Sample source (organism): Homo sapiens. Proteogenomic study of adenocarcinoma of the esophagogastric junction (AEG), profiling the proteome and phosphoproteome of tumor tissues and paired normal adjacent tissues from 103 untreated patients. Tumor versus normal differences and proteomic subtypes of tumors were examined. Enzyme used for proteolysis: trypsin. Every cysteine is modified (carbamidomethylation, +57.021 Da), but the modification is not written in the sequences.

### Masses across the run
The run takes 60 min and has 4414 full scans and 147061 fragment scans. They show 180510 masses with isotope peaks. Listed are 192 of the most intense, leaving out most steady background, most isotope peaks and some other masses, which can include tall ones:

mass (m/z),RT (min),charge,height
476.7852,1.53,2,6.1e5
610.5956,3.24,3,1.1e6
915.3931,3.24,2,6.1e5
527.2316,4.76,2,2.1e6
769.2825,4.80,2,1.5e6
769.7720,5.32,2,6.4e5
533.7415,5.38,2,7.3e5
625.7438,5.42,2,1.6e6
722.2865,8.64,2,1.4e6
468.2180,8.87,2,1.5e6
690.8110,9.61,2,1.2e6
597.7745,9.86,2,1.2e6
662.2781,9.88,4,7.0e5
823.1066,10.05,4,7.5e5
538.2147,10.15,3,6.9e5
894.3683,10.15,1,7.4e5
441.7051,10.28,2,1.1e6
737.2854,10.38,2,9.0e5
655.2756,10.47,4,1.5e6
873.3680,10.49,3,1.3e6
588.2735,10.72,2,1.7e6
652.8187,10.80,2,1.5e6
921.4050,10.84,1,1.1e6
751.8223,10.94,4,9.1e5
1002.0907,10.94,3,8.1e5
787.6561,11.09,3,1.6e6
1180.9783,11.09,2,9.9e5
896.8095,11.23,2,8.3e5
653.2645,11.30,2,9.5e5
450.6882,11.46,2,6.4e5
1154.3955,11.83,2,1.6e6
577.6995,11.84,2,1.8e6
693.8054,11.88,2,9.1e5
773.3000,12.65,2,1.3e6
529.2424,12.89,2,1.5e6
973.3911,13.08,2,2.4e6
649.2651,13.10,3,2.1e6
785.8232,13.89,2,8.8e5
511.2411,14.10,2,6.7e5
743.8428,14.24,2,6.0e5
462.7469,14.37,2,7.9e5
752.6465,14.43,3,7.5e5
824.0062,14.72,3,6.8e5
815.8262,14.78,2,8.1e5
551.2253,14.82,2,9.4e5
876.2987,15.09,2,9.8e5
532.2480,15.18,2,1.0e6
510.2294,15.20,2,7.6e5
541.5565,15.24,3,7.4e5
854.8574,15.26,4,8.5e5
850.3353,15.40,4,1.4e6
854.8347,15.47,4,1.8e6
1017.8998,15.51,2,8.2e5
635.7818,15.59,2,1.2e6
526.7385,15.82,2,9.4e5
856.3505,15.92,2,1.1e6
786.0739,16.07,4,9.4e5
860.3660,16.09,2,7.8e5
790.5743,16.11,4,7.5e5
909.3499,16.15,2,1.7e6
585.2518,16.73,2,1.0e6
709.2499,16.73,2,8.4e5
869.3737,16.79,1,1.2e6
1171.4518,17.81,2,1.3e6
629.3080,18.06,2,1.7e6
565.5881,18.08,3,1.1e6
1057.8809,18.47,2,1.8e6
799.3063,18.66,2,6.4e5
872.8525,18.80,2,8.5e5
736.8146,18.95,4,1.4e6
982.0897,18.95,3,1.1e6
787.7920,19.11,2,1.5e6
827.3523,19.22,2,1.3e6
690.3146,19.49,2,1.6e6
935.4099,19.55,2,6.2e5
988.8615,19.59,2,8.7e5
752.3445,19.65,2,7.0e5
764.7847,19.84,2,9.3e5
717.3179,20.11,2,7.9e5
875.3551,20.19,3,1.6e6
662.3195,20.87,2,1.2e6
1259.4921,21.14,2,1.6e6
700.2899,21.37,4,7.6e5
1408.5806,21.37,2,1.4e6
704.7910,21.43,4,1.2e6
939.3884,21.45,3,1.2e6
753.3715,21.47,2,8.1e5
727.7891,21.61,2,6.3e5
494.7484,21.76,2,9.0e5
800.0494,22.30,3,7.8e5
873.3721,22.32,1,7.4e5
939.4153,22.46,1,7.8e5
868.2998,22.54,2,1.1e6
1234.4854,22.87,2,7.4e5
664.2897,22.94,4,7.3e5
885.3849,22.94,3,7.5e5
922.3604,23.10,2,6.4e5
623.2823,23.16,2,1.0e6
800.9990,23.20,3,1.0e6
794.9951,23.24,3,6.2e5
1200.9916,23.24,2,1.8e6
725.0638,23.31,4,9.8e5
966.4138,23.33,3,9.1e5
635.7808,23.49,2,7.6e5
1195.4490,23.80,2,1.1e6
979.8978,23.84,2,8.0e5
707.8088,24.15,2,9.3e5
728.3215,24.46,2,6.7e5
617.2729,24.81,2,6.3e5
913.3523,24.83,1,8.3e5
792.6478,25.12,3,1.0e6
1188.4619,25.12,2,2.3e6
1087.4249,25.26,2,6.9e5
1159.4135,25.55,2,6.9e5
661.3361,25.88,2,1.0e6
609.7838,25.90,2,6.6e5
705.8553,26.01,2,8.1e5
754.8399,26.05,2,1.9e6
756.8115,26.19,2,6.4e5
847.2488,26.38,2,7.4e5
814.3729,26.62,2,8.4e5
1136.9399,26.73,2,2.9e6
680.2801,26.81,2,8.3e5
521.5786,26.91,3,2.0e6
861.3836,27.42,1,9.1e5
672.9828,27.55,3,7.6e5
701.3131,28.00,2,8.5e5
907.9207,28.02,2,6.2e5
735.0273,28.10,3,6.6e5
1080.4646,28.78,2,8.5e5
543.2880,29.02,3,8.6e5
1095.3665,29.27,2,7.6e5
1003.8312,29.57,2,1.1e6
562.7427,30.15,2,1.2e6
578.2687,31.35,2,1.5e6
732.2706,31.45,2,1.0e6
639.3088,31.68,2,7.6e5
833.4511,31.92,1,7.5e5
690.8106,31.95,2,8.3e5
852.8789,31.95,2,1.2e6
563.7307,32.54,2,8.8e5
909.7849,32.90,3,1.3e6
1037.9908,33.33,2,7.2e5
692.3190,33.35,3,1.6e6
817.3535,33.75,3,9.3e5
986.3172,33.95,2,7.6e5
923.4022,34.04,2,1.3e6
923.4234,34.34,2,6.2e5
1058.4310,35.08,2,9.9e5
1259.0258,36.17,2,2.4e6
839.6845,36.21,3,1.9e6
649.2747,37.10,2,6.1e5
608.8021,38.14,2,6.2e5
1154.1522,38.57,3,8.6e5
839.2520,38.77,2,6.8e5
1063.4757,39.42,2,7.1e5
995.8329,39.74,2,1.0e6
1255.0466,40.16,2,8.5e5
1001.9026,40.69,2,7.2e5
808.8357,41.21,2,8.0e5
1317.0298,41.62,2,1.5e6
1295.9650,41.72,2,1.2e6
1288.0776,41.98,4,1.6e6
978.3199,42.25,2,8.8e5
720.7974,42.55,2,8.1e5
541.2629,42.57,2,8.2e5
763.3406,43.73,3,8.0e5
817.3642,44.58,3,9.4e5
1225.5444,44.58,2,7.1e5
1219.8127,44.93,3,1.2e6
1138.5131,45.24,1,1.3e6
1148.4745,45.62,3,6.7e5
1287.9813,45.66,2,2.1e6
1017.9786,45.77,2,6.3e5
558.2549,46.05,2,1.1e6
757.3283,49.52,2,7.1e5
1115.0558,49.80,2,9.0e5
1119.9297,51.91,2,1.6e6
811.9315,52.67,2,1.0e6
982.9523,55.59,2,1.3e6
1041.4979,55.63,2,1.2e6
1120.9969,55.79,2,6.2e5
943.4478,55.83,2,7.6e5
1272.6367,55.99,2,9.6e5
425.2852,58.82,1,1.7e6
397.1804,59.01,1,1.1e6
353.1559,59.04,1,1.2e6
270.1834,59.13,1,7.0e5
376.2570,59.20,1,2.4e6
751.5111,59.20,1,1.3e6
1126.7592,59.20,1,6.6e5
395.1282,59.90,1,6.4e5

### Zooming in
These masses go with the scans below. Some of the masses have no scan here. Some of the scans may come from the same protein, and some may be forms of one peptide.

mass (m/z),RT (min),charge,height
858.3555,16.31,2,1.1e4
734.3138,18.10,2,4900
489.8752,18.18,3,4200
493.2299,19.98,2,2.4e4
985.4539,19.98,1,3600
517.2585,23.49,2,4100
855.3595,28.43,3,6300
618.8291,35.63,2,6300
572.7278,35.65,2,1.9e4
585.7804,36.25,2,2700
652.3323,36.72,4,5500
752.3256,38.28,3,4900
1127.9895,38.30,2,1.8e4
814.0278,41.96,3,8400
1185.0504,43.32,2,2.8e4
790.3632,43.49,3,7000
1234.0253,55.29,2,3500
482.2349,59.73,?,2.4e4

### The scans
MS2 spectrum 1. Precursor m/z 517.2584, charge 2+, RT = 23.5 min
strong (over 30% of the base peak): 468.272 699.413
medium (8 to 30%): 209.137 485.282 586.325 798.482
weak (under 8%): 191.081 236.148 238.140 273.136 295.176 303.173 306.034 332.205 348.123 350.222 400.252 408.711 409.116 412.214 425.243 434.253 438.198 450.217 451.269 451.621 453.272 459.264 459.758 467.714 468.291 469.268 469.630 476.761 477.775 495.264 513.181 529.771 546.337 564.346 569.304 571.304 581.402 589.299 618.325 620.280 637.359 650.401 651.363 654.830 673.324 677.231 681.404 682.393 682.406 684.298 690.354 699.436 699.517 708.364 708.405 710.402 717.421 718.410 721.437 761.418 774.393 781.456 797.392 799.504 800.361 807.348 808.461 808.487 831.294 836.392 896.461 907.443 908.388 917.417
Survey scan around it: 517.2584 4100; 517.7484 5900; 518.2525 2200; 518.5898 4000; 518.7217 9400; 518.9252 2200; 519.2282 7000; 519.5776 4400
Ranking: {"HVITLS(ph)QR": "99%"}
Source protein: E3 ubiquitin-protein ligase Midline-1 (MID1, O15344)
Annotation: {"y2": 303.173, "y5": 684.298, "y6": 797.392, "y7": 896.461, "b3": 350.222, "b4": 451.269, "b5": 564.346, "y4-H3PO4": 485.282, "y5-H3PO4": 586.325, "y6-H3PO4": 699.413, "y7-H3PO4": 798.482, "b3-H2O": 332.205, "b5-H2O": 546.337, "b7-H3PO4": 761.418, "a2": 209.137, "p-H3PO4(2+)": 468.272}

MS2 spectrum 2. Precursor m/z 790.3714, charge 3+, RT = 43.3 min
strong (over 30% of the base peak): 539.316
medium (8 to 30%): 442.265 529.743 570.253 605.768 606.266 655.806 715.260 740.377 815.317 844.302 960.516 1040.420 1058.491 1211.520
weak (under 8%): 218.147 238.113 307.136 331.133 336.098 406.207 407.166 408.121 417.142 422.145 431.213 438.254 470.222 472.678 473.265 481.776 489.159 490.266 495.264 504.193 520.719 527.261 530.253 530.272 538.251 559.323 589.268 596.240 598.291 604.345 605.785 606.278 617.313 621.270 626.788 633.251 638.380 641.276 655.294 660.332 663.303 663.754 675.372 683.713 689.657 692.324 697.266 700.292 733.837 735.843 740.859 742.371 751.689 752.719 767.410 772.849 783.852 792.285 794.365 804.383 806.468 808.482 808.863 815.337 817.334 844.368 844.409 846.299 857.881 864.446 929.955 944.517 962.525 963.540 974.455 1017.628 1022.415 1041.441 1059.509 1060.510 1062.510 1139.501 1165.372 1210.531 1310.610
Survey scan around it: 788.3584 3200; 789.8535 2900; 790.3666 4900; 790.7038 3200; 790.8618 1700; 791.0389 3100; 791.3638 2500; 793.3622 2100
Ranking: {"M(ox)PDEPEEPVVAVSS(ph)PAVPPPTK": "95%", "M(ox)PDEPEEPVVAVS(ph)SPAVPPPTK": "5%"}
These differ only in where the modification sits.
Source protein: Bromodomain-containing protein 4 (BRD4, O60885)
Annotation (first sequence): {"y4": 442.265, "y5": 539.316, "y6": 638.380, "y8": 806.468, "y10": 1060.510, "b4": 489.159, "b6": 715.260, "b7": 844.302, "b9": 1040.420, "b10": 1139.501, "b11": 1210.531, "y9-H3PO4(2+)": 438.254, "y10-H3PO4": 962.525, "y10-H3PO4(2+)": 481.776, "b9-H2O": 1022.415, "int(PAVPPP)": 559.323, "int(PDEPEE)": 697.266}

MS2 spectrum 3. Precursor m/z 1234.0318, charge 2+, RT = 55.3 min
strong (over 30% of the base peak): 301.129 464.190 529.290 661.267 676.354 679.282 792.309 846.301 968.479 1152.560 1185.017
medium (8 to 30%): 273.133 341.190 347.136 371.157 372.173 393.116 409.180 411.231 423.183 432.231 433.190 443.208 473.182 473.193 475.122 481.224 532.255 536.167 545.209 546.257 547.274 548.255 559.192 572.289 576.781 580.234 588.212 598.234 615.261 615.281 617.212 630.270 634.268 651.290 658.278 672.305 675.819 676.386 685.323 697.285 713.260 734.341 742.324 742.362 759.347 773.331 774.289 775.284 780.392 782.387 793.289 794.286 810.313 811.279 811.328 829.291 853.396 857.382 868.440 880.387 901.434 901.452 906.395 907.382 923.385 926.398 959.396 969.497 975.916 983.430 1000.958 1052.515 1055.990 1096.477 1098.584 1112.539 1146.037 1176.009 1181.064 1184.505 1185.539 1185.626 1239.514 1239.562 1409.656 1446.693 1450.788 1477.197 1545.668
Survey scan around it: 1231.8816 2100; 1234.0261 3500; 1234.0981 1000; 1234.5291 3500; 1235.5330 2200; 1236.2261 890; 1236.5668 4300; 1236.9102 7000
Ranking: {"NWYQSMIPQS(ph)PSPPLDEQNR": "90%"}
Source protein: 3',5'-cyclic-AMP phosphodiesterase 4B (PDE4B, Q07343)
Annotation: {"y4": 546.257, "y8": 968.479, "y10": 1152.560, "y10(2+)": 576.781, "b2": 301.129, "b3": 464.190, "b5": 679.282, "b6": 810.313, "y13-H3PO4": 1446.693, "y14-H3PO4(2+)": 780.392, "b5-H2O": 661.267, "b6-H2O": 792.309, "b6-NH3": 793.289, "b7-NH3": 906.395, "a2": 273.133, "a5": 651.290, "int(QSM)": 347.136, "int(PQS(ph))": 393.116}

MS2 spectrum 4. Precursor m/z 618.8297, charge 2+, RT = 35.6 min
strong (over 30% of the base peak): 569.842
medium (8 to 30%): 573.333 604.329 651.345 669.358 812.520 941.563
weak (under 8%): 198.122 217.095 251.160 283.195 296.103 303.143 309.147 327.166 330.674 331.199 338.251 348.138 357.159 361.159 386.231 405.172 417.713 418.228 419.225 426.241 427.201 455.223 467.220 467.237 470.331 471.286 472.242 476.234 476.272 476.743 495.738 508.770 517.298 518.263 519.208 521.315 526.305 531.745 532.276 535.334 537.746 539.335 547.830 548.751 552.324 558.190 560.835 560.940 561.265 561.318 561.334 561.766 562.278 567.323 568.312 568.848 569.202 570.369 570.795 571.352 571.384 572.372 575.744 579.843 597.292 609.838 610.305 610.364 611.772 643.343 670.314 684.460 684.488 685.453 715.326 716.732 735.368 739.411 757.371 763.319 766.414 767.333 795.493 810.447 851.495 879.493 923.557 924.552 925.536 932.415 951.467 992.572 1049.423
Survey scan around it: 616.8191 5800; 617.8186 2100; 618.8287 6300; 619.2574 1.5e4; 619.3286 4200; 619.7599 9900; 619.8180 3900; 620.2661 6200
Ranking: {"S(ph)KEQLTPLIK": "99%"}
Source protein: Apolipoprotein A-II (APOA2, P02652)
Annotation: {"y4": 470.331, "y5": 571.384, "y6": 684.460, "y7": 812.520, "y8": 941.563, "y8(2+)": 471.286, "y9(2+)": 535.334, "b2": 296.103, "b6": 767.333, "y7-NH3": 795.493, "y8-H2O": 923.557, "y8-NH3": 924.552, "b2-H3PO4": 198.122, "b3-H3PO4": 327.166, "b4-H3PO4": 455.223, "b5-H3PO4": 568.312, "b6-H3PO4": 669.358, "b7-H3PO4": 766.414, "b8-H3PO4": 879.493, "b9-H3PO4": 992.572, "p-H3PO4(2+)": 569.842, "p-H2O(2+)": 609.838, "int(EQLT)": 472.242}

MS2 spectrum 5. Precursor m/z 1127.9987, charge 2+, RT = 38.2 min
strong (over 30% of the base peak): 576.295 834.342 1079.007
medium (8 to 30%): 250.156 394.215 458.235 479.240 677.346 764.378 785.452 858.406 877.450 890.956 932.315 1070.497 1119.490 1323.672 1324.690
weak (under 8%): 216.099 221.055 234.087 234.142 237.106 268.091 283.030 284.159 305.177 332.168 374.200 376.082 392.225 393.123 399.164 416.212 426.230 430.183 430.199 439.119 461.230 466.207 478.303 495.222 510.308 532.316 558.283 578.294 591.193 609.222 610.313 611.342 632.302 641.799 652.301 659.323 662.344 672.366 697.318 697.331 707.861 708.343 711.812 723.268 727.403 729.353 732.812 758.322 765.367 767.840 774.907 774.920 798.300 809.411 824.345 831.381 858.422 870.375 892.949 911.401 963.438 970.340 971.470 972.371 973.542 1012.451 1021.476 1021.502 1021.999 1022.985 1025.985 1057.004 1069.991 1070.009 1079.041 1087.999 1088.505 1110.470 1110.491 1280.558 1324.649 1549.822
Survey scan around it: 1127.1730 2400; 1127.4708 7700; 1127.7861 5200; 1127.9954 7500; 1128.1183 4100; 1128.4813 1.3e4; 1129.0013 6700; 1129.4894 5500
Ranking: {"DTCYS(ph)PKPSVYLSTPSSASK": "99%"}
Source protein: CD2-associated protein (CD2AP, Q9Y5K6)
Annotation: {"y2": 234.142, "y3": 305.177, "y5": 479.240, "y6": 576.295, "y7": 677.346, "y8": 764.378, "y9": 877.450, "y13": 1323.672, "y13(2+)": 662.344, "y15(2+)": 774.920, "y16(2+)": 858.422, "y19(2+)": 1070.497, "b7": 932.315, "y4-H2O": 374.200, "y5-H2O": 461.230, "y6-H2O": 558.283, "y7-H2O": 659.323, "y17-H3PO4(2+)": 890.956, "y19-H3PO4(2+)": 1021.502, "b7-H3PO4": 834.342, "b11-H3PO4": 1280.558, "b12-H3PO4(2+)": 697.331, "p-H3PO4(2+)": 1079.007, "p-NH3(2+)": 1119.490, "int(PSV)": 284.159, "int(PKPSVY)": 672.366, "y19-H3PO4(2+)+i": 1021.999}

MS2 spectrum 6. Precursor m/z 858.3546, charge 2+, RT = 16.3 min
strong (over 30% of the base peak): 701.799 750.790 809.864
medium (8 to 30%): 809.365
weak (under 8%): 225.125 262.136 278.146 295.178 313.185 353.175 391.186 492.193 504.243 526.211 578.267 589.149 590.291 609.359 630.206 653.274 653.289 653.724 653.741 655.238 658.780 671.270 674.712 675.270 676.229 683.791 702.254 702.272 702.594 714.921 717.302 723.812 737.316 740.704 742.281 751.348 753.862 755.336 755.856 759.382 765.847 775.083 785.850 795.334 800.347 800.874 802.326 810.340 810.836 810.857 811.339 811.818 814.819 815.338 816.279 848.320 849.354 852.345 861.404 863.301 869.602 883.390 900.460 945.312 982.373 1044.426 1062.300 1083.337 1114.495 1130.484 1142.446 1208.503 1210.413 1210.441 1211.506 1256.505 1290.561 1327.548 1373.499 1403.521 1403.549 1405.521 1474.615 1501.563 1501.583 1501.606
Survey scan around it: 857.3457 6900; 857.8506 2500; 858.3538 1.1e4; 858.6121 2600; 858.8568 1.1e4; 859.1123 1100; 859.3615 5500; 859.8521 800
Ranking: {"SKPPPTYES(ph)EEEDK": "99%"}
Source protein: Bromodomain-containing protein 4 (BRD4, O60885)
Annotation: {"y2": 262.136, "y3": 391.186, "y6": 816.279, "y7": 945.312, "y10(2+)": 653.741, "y11": 1403.521, "y11(2+)": 702.272, "y12(2+)": 750.790, "b3": 313.185, "b8": 900.460, "y10-H3PO4": 1208.503, "y11-H3PO4(2+)": 653.274, "y12-H3PO4(2+)": 701.799, "y12-NH3(2+)": 742.281, "y13-H3PO4(2+)": 765.847, "b3-H2O": 295.178, "p-H3PO4(2+)": 809.365, "p-H2O(2+)": 849.354, "p-H3PO4(2+)+i": 809.864}

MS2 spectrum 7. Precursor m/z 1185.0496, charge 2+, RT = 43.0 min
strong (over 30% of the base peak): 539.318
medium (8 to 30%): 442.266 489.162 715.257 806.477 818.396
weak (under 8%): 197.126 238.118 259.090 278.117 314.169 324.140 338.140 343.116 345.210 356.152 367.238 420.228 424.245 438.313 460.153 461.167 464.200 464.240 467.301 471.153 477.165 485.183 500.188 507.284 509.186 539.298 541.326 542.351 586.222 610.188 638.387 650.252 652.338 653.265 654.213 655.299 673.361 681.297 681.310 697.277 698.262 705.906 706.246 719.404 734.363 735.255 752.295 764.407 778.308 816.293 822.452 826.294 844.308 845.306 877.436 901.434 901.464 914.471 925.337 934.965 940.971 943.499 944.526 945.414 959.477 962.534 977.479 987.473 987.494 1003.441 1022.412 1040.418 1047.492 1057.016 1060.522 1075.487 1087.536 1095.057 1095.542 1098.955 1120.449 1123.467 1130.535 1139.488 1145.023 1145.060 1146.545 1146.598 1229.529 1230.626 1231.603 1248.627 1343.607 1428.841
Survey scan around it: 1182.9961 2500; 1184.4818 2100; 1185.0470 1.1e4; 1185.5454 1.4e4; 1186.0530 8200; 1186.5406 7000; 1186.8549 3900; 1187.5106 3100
Same neutral mass as scan 2, at another charge and at about the same time. Shared peaks include scan 2's b7, b9, b10, y4, y5, y6, y8 and y10.
Ranking: {"M(ox)PDEPEEPVVAVSS(ph)PAVPPPTK": "75%", "M(ox)PDEPEEPVVAVS(ph)SPAVPPPTK": "25%"}
These differ only in where the modification sits.
Source protein: Bromodomain-containing protein 4 (BRD4, O60885)
Annotation (first sequence): {"y3": 345.210, "y4": 442.266, "y5": 539.318, "y6": 638.387, "y8": 806.477, "y10": 1060.522, "y12": 1230.626, "y18(2+)": 940.971, "b4": 489.162, "b5": 586.222, "b6": 715.257, "b7": 844.308, "b9": 1040.418, "b10": 1139.488, "y10-H3PO4": 962.534, "b4-H2O": 471.153, "b7-H2O": 826.294, "b9-H2O": 1022.412, "b10-CH4SO": 1075.487, "a4": 461.167, "int(EE)": 259.090}

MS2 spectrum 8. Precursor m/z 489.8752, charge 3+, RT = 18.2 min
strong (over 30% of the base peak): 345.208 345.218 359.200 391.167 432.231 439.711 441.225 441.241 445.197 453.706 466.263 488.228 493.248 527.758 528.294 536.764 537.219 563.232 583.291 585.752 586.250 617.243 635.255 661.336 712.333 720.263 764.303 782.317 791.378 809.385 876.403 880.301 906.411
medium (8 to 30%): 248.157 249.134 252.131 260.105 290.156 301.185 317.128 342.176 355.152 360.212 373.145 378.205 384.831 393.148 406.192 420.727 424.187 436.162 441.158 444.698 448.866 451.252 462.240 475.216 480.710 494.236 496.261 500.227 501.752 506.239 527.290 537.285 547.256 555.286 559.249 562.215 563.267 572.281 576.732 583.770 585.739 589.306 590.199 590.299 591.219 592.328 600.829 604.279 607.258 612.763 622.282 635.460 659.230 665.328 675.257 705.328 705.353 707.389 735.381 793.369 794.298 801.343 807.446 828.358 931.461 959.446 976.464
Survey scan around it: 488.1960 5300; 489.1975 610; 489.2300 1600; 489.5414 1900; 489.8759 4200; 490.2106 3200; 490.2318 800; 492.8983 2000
Ranking: {"EPAPPS(ph)PESHSPR": "99%"}
Source protein: Acyl-CoA-binding domain-containing protein 4 (ACBD4, Q8NC06)
Annotation: {"y3": 359.200, "y4": 496.261, "y5": 583.291, "y6": 712.333, "y7": 809.385, "y9(2+)": 537.219, "y10(2+)": 585.752, "b6": 659.230, "y3-NH3": 342.176, "y7-H2O": 791.378, "y8-H3PO4(2+)": 439.711, "y9-H3PO4(2+)": 488.228, "y10-H3PO4(2+)": 536.764, "y10-H2O(2+)": 576.732, "y11-H3PO4(2+)": 572.281, "y11-NH3(2+)": 612.763, "y10(2+)+i": 586.250}

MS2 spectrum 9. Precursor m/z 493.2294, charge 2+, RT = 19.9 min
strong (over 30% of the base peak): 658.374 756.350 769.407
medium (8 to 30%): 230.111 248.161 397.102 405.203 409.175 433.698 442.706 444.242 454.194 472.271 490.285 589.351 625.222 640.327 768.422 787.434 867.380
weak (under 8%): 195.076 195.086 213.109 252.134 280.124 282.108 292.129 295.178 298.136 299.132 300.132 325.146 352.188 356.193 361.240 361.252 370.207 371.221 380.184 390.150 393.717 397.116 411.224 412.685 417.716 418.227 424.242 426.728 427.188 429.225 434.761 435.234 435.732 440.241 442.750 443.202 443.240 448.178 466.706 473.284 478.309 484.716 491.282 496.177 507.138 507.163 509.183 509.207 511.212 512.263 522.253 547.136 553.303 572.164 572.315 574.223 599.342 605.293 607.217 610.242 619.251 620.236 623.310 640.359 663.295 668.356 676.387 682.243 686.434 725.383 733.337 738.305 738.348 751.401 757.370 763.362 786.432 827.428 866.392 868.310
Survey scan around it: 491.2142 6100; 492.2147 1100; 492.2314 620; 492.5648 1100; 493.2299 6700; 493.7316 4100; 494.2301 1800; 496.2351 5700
Ranking: {"TQS(ph)VEITK": "99%"}
Source protein: CD2-associated protein (CD2AP, Q9Y5K6)
Annotation: {"y2": 248.161, "y3": 361.240, "y4": 490.285, "y5": 589.351, "y5(2+)": 295.178, "y6": 756.350, "y7(2+)": 442.706, "b2": 230.111, "b3": 397.116, "b4": 496.177, "b5": 625.222, "b6": 738.305, "y4-H2O": 472.271, "y5-NH3": 572.315, "y6-H3PO4": 658.374, "y6-H2O": 738.348, "y7-H3PO4": 786.432, "y7-H2O": 866.392, "y7-NH3": 867.380, "y7-H3PO4(2+)": 393.717, "y7-H2O(2+)": 433.698, "b3-H3PO4": 299.132, "b5-H2O": 607.217, "b6-H3PO4": 640.327, "p-H3PO4(2+)": 444.242, "p-NH3(2+)": 484.716}

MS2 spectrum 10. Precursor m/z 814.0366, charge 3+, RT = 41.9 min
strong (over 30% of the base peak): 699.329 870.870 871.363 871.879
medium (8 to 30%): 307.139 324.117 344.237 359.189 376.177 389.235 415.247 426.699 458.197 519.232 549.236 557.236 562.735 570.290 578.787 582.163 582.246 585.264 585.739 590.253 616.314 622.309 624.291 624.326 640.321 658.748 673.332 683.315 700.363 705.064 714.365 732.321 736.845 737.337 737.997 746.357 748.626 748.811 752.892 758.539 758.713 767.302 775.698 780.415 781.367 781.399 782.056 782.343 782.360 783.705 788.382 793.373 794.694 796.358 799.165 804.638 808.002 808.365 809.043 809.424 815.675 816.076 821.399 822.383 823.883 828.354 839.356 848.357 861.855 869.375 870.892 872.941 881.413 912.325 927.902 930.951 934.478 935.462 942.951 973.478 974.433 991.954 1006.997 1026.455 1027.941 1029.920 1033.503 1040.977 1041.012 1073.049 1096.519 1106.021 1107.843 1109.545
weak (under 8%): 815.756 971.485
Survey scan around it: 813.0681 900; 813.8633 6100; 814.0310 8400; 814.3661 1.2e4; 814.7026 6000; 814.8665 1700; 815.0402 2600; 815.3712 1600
Ranking: no confident match

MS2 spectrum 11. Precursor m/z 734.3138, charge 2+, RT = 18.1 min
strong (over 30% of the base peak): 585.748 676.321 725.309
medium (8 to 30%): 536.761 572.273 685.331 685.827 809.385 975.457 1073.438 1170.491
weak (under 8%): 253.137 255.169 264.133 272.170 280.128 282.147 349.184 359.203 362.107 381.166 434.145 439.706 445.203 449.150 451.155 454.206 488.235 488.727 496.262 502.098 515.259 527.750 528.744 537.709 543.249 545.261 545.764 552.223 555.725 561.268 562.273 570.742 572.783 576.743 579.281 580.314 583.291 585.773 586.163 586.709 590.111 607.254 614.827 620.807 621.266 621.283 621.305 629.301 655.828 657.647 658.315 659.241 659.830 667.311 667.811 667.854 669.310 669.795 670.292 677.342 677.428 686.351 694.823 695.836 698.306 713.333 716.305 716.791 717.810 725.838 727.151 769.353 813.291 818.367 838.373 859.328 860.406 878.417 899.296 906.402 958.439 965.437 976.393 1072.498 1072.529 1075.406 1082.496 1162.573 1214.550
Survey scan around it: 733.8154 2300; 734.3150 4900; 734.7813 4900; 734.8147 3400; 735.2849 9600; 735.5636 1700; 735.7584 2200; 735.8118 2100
The same neutral mass as scan 8, in a different charge state and at about the same time. Shared peaks include scan 8's b6, y3, y4, y5, y7 and y10(2+).
Ranking: {"EPAPPS(ph)PESHSPR": "99%"}
Source protein: Acyl-CoA-binding domain-containing protein 4 (ACBD4, Q8NC06)
Annotation: {"y2": 272.170, "y3": 359.203, "y4": 496.262, "y5": 583.291, "y7": 809.385, "y8": 976.393, "y9": 1073.438, "y10": 1170.491, "y10(2+)": 585.748, "y11(2+)": 621.266, "y12(2+)": 669.795, "b6": 659.241, "y8-H3PO4": 878.417, "y8-H3PO4(2+)": 439.706, "y9-H3PO4": 975.457, "y9-H3PO4(2+)": 488.235, "y10-H3PO4(2+)": 536.761, "y10-H2O(2+)": 576.743, "y11-H3PO4(2+)": 572.273, "y12-H3PO4(2+)": 620.807, "b3-H2O": 280.128, "b6-H3PO4": 561.268, "b7-H3PO4": 658.315, "p-H3PO4(2+)": 685.331, "p-H2O(2+)": 725.309, "y12-H3PO4(2+)+i": 621.305, "y12(2+)+i": 670.292, "p-H3PO4(2+)+i": 685.827}

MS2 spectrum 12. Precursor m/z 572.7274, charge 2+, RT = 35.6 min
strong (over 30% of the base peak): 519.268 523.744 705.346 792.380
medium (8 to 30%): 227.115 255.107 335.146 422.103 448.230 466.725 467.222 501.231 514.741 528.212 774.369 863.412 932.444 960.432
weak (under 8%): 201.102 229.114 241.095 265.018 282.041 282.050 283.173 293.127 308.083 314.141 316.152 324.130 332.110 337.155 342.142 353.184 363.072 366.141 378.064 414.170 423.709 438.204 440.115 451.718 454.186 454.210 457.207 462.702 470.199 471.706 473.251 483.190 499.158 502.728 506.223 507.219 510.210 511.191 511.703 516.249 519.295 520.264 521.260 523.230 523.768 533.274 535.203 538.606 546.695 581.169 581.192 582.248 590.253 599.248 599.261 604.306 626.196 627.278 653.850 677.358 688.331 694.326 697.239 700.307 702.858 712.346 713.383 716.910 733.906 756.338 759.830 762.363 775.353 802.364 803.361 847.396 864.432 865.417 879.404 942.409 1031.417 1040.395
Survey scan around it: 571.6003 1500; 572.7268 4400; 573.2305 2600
Ranking: {"NS(ph)ASWALCR": "99%"}
Source protein: E3 ubiquitin-protein ligase Midline-1 (MID1, O15344)
Annotation: {"y2": 335.146, "y3": 448.230, "y4": 519.268, "y5": 705.346, "y5(2+)": 353.184, "y6": 792.380, "y7": 863.412, "b2": 282.050, "b4": 440.115, "b5": 626.196, "b6": 697.239, "y5-NH3": 688.331, "y6-H2O": 774.369, "y6-NH3": 775.353, "y8-H3PO4": 932.444, "y8-H3PO4(2+)": 466.725, "b2-NH3": 265.018, "b3-H3PO4": 255.107, "b4-H3PO4": 342.142, "b4-H2O": 422.103, "b5-H3PO4": 528.212, "b6-H3PO4": 599.261, "b7-H3PO4": 712.346, "p-H3PO4(2+)": 523.744}

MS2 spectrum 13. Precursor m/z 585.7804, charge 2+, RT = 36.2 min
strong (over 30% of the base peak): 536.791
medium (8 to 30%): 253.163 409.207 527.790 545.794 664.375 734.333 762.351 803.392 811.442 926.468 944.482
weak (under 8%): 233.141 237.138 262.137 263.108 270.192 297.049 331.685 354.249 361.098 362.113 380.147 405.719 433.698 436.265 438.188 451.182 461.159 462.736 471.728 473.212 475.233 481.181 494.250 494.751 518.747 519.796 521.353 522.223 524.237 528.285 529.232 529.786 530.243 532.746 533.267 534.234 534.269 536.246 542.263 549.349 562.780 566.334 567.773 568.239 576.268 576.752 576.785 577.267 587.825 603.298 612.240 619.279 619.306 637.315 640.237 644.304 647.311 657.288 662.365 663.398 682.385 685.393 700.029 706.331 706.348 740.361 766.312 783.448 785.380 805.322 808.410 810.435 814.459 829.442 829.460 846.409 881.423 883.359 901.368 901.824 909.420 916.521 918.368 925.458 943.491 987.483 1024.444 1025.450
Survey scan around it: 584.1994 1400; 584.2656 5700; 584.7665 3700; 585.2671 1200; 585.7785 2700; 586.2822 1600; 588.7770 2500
Ranking: {"LRPS(ph)LDFDK": "99%"}
Source protein: Protein FAM53C (FAM53C, Q9NYF3)
Annotation: {"y2": 262.137, "y3": 409.207, "y4": 524.237, "y5": 637.315, "y7": 901.368, "y7(2+)": 451.182, "y8(2+)": 529.232, "b2": 270.192, "b4": 534.234, "b6": 762.351, "b7": 909.420, "b8": 1024.444, "y5-H2O": 619.306, "y6-H3PO4": 706.348, "y7-H3PO4": 803.392, "y7-H2O": 883.359, "b2-NH3": 253.163, "b4-H3PO4": 436.265, "b5-H3PO4": 549.349, "b6-H3PO4": 664.375, "b7-H3PO4": 811.442, "b8-H3PO4": 926.468, "a7": 881.423, "p-H3PO4(2+)": 536.791, "p-H2O(2+)": 576.785, "p-NH3(2+)": 577.267, "int(PS(ph)LDF)": 640.237, "b8+i": 1025.450}

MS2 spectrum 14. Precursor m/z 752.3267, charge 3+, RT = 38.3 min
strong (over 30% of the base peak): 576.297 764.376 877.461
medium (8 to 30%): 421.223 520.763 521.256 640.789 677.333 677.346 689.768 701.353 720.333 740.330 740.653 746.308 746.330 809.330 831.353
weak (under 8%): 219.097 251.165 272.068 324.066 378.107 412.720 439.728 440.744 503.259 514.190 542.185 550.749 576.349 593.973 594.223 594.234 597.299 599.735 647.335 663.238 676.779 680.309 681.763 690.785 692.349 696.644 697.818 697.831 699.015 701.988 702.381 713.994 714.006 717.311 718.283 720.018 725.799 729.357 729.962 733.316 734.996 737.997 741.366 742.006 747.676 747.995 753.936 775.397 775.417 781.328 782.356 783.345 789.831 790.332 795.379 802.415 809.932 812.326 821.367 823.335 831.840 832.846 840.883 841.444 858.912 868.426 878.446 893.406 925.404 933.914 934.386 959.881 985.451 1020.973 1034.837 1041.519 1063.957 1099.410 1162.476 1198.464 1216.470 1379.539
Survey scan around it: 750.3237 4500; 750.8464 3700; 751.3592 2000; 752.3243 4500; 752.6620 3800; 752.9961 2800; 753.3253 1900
Same neutral mass as scan 5, at another charge and at about the same time. Recurring here: scan 5's y6, y7, y8 and y9.
Ranking: {"DTCYS(ph)PKPSVYLSTPSSASK": "50%", "DTCYSPKPS(ph)VYLSTPSSASK": "25%", "DTCY(ph)SPKPSVYLSTPSSASK": "5%", "something unlisted": "20%"}
These differ only in where the modification sits.
Source protein: CD2-associated protein (CD2AP, Q9Y5K6)
Annotation (first sequence): {"y6": 576.297, "y7": 677.346, "y8": 764.376, "y9": 877.461, "y10(2+)": 520.763, "y18(3+)": 680.309, "y19(3+)": 713.994, "b11(2+)": 689.768, "b12(2+)": 746.308, "b13(2+)": 789.831, "b10-NH3": 1198.464, "b10-NH3(2+)": 599.735, "b11-H3PO4(2+)": 640.789, "b13-NH3(2+)": 781.328, "b14-H2O(2+)": 831.353, "b14-NH3(2+)": 831.840, "p-H2O(3+)": 746.330, "int(PSVYLS)": 647.335, "b13(2+)+i": 790.332}

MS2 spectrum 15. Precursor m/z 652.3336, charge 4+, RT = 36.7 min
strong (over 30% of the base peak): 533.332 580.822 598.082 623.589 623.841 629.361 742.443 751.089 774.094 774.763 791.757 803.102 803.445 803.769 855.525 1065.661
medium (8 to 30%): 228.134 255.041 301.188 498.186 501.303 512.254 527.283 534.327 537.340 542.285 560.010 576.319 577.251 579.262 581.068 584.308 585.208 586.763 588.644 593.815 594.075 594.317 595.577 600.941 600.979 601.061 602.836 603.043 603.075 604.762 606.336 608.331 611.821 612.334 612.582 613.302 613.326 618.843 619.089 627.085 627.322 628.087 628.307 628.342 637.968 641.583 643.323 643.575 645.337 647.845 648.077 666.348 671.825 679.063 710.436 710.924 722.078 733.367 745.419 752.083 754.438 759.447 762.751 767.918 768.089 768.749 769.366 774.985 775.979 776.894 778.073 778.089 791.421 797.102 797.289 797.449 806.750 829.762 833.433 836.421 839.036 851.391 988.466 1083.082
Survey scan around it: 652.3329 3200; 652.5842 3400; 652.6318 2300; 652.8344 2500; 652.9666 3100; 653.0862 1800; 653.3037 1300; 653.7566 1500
Ranking: {"TS(ph)SSETEEKKPEKPLILQSLGPK": "30%", "TSSS(ph)ETEEKKPEKPLILQSLGPK": "25%", "TSS(ph)SETEEKKPEKPLILQSLGPK": "15%", "TSSSET(ph)EEKKPEKPLILQSLGPK": "10%", "something unlisted": "20%"}
These differ only in where the modification sits.
Source protein: CD2-associated protein (CD2AP, Q9Y5K6), if the peptide is right
Annotation (first sequence): {"y3": 301.188, "y5": 501.303, "y6": 629.361, "y7": 742.443, "y8": 855.525, "y10": 1065.661, "y10(2+)": 533.332, "y13(2+)": 710.436, "y18(3+)": 679.063, "y19(3+)": 722.078, "y20(3+)": 751.089, "y6-NH3": 612.334, "p-NH3(4+)": 648.077}

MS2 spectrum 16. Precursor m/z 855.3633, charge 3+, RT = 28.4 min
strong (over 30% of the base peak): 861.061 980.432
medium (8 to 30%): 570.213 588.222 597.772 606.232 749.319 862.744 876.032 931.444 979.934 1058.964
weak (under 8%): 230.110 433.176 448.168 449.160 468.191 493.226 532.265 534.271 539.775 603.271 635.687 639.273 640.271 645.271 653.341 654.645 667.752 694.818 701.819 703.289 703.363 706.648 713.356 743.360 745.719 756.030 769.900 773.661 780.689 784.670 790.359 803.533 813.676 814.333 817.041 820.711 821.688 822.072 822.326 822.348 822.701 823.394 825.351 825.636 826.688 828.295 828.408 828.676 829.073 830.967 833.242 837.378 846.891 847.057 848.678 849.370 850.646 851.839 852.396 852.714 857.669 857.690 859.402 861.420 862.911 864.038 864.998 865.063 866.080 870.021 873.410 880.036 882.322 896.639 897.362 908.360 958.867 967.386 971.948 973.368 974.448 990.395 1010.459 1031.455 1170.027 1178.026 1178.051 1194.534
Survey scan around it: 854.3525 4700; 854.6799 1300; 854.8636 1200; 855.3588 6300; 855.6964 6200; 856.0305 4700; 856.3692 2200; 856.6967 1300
Ranking: {"SSGSEGTPADTGDLS(ph)PGHGASAPSVSR": "80%", "SSGSEGTPADTGDLSPGHGAS(ph)APSVSR": "5%", "something unlisted": "15%"}
These differ only in where the modification sits.
Source protein: PWWP domain-containing protein 2B (PWWP2B, Q6NUJ5)
Annotation (first sequence): {"y7": 703.363, "y13(2+)": 645.271, "y14(2+)": 701.819, "y20(2+)": 979.934, "y22(2+)": 1058.964, "b5": 448.168, "b7": 606.232, "b8": 703.289, "b11": 990.395, "y18-H3PO4(2+)": 846.891, "b7-H2O": 588.222, "p-H3PO4(3+)": 822.701, "p-H2O(3+)": 849.370, "y20(2+)+i": 980.432}

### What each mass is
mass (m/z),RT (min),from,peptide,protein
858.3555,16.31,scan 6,SKPPPTYES(ph)EEEDK,BRD4
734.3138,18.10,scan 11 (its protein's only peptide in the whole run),EPAPPS(ph)PESHSPR,ACBD4 (rests on one peptide)
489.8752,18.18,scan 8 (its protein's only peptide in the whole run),EPAPPS(ph)PESHSPR,ACBD4 (rests on one peptide)
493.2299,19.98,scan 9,TQS(ph)VEITK,CD2AP
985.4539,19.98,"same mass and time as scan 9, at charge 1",TQS(ph)VEITK,CD2AP
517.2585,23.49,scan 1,HVITLS(ph)QR,MID1
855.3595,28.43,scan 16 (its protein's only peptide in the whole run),SSGSEGTPADTGDLS(ph)PGHGASAPSVSR (site uncertain),PWWP2B (rests on one peptide)
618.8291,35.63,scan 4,S(ph)KEQLTPLIK,APOA2
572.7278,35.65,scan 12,NS(ph)ASWALCR,MID1
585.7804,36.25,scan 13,LRPS(ph)LDFDK,FAM53C
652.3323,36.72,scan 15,TS(ph)SSETEEKKPEKPLILQSLGPK (only a guess),"CD2AP, if the peptide is right"
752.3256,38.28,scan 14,DTCYS(ph)PKPSVYLSTPSSASK (site uncertain),CD2AP
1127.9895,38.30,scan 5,DTCYS(ph)PKPSVYLSTPSSASK,CD2AP
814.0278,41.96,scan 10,no label,-
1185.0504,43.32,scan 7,M(ox)PDEPEEPVVAVSS(ph)PAVPPPTK (site uncertain),BRD4
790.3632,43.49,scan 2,M(ox)PDEPEEPVVAVSS(ph)PAVPPPTK (site uncertain),BRD4
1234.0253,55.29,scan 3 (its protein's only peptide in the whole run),NWYQSMIPQS(ph)PSPPLDEQNR,PDE4B (rests on one peptide)
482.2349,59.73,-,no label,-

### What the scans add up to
- Scans 1 and 12: 2 peptides of E3 ubiquitin-protein ligase Midline-1 (MID1, O15344). These scans cover residues 61-68 and 571-579 of its 667 residues.
- Scans 2, 6 and 7: 2 peptides of Bromodomain-containing protein 4 (BRD4, O60885). These scans cover residues 457-478 and 593-606 of its 1362 residues.
- Scans 5, 9 and 14: 2 peptides of CD2-associated protein (CD2AP, Q9Y5K6). These scans cover residues 254-261 and 538-557 of its 639 residues. Scan 15 may belong here too.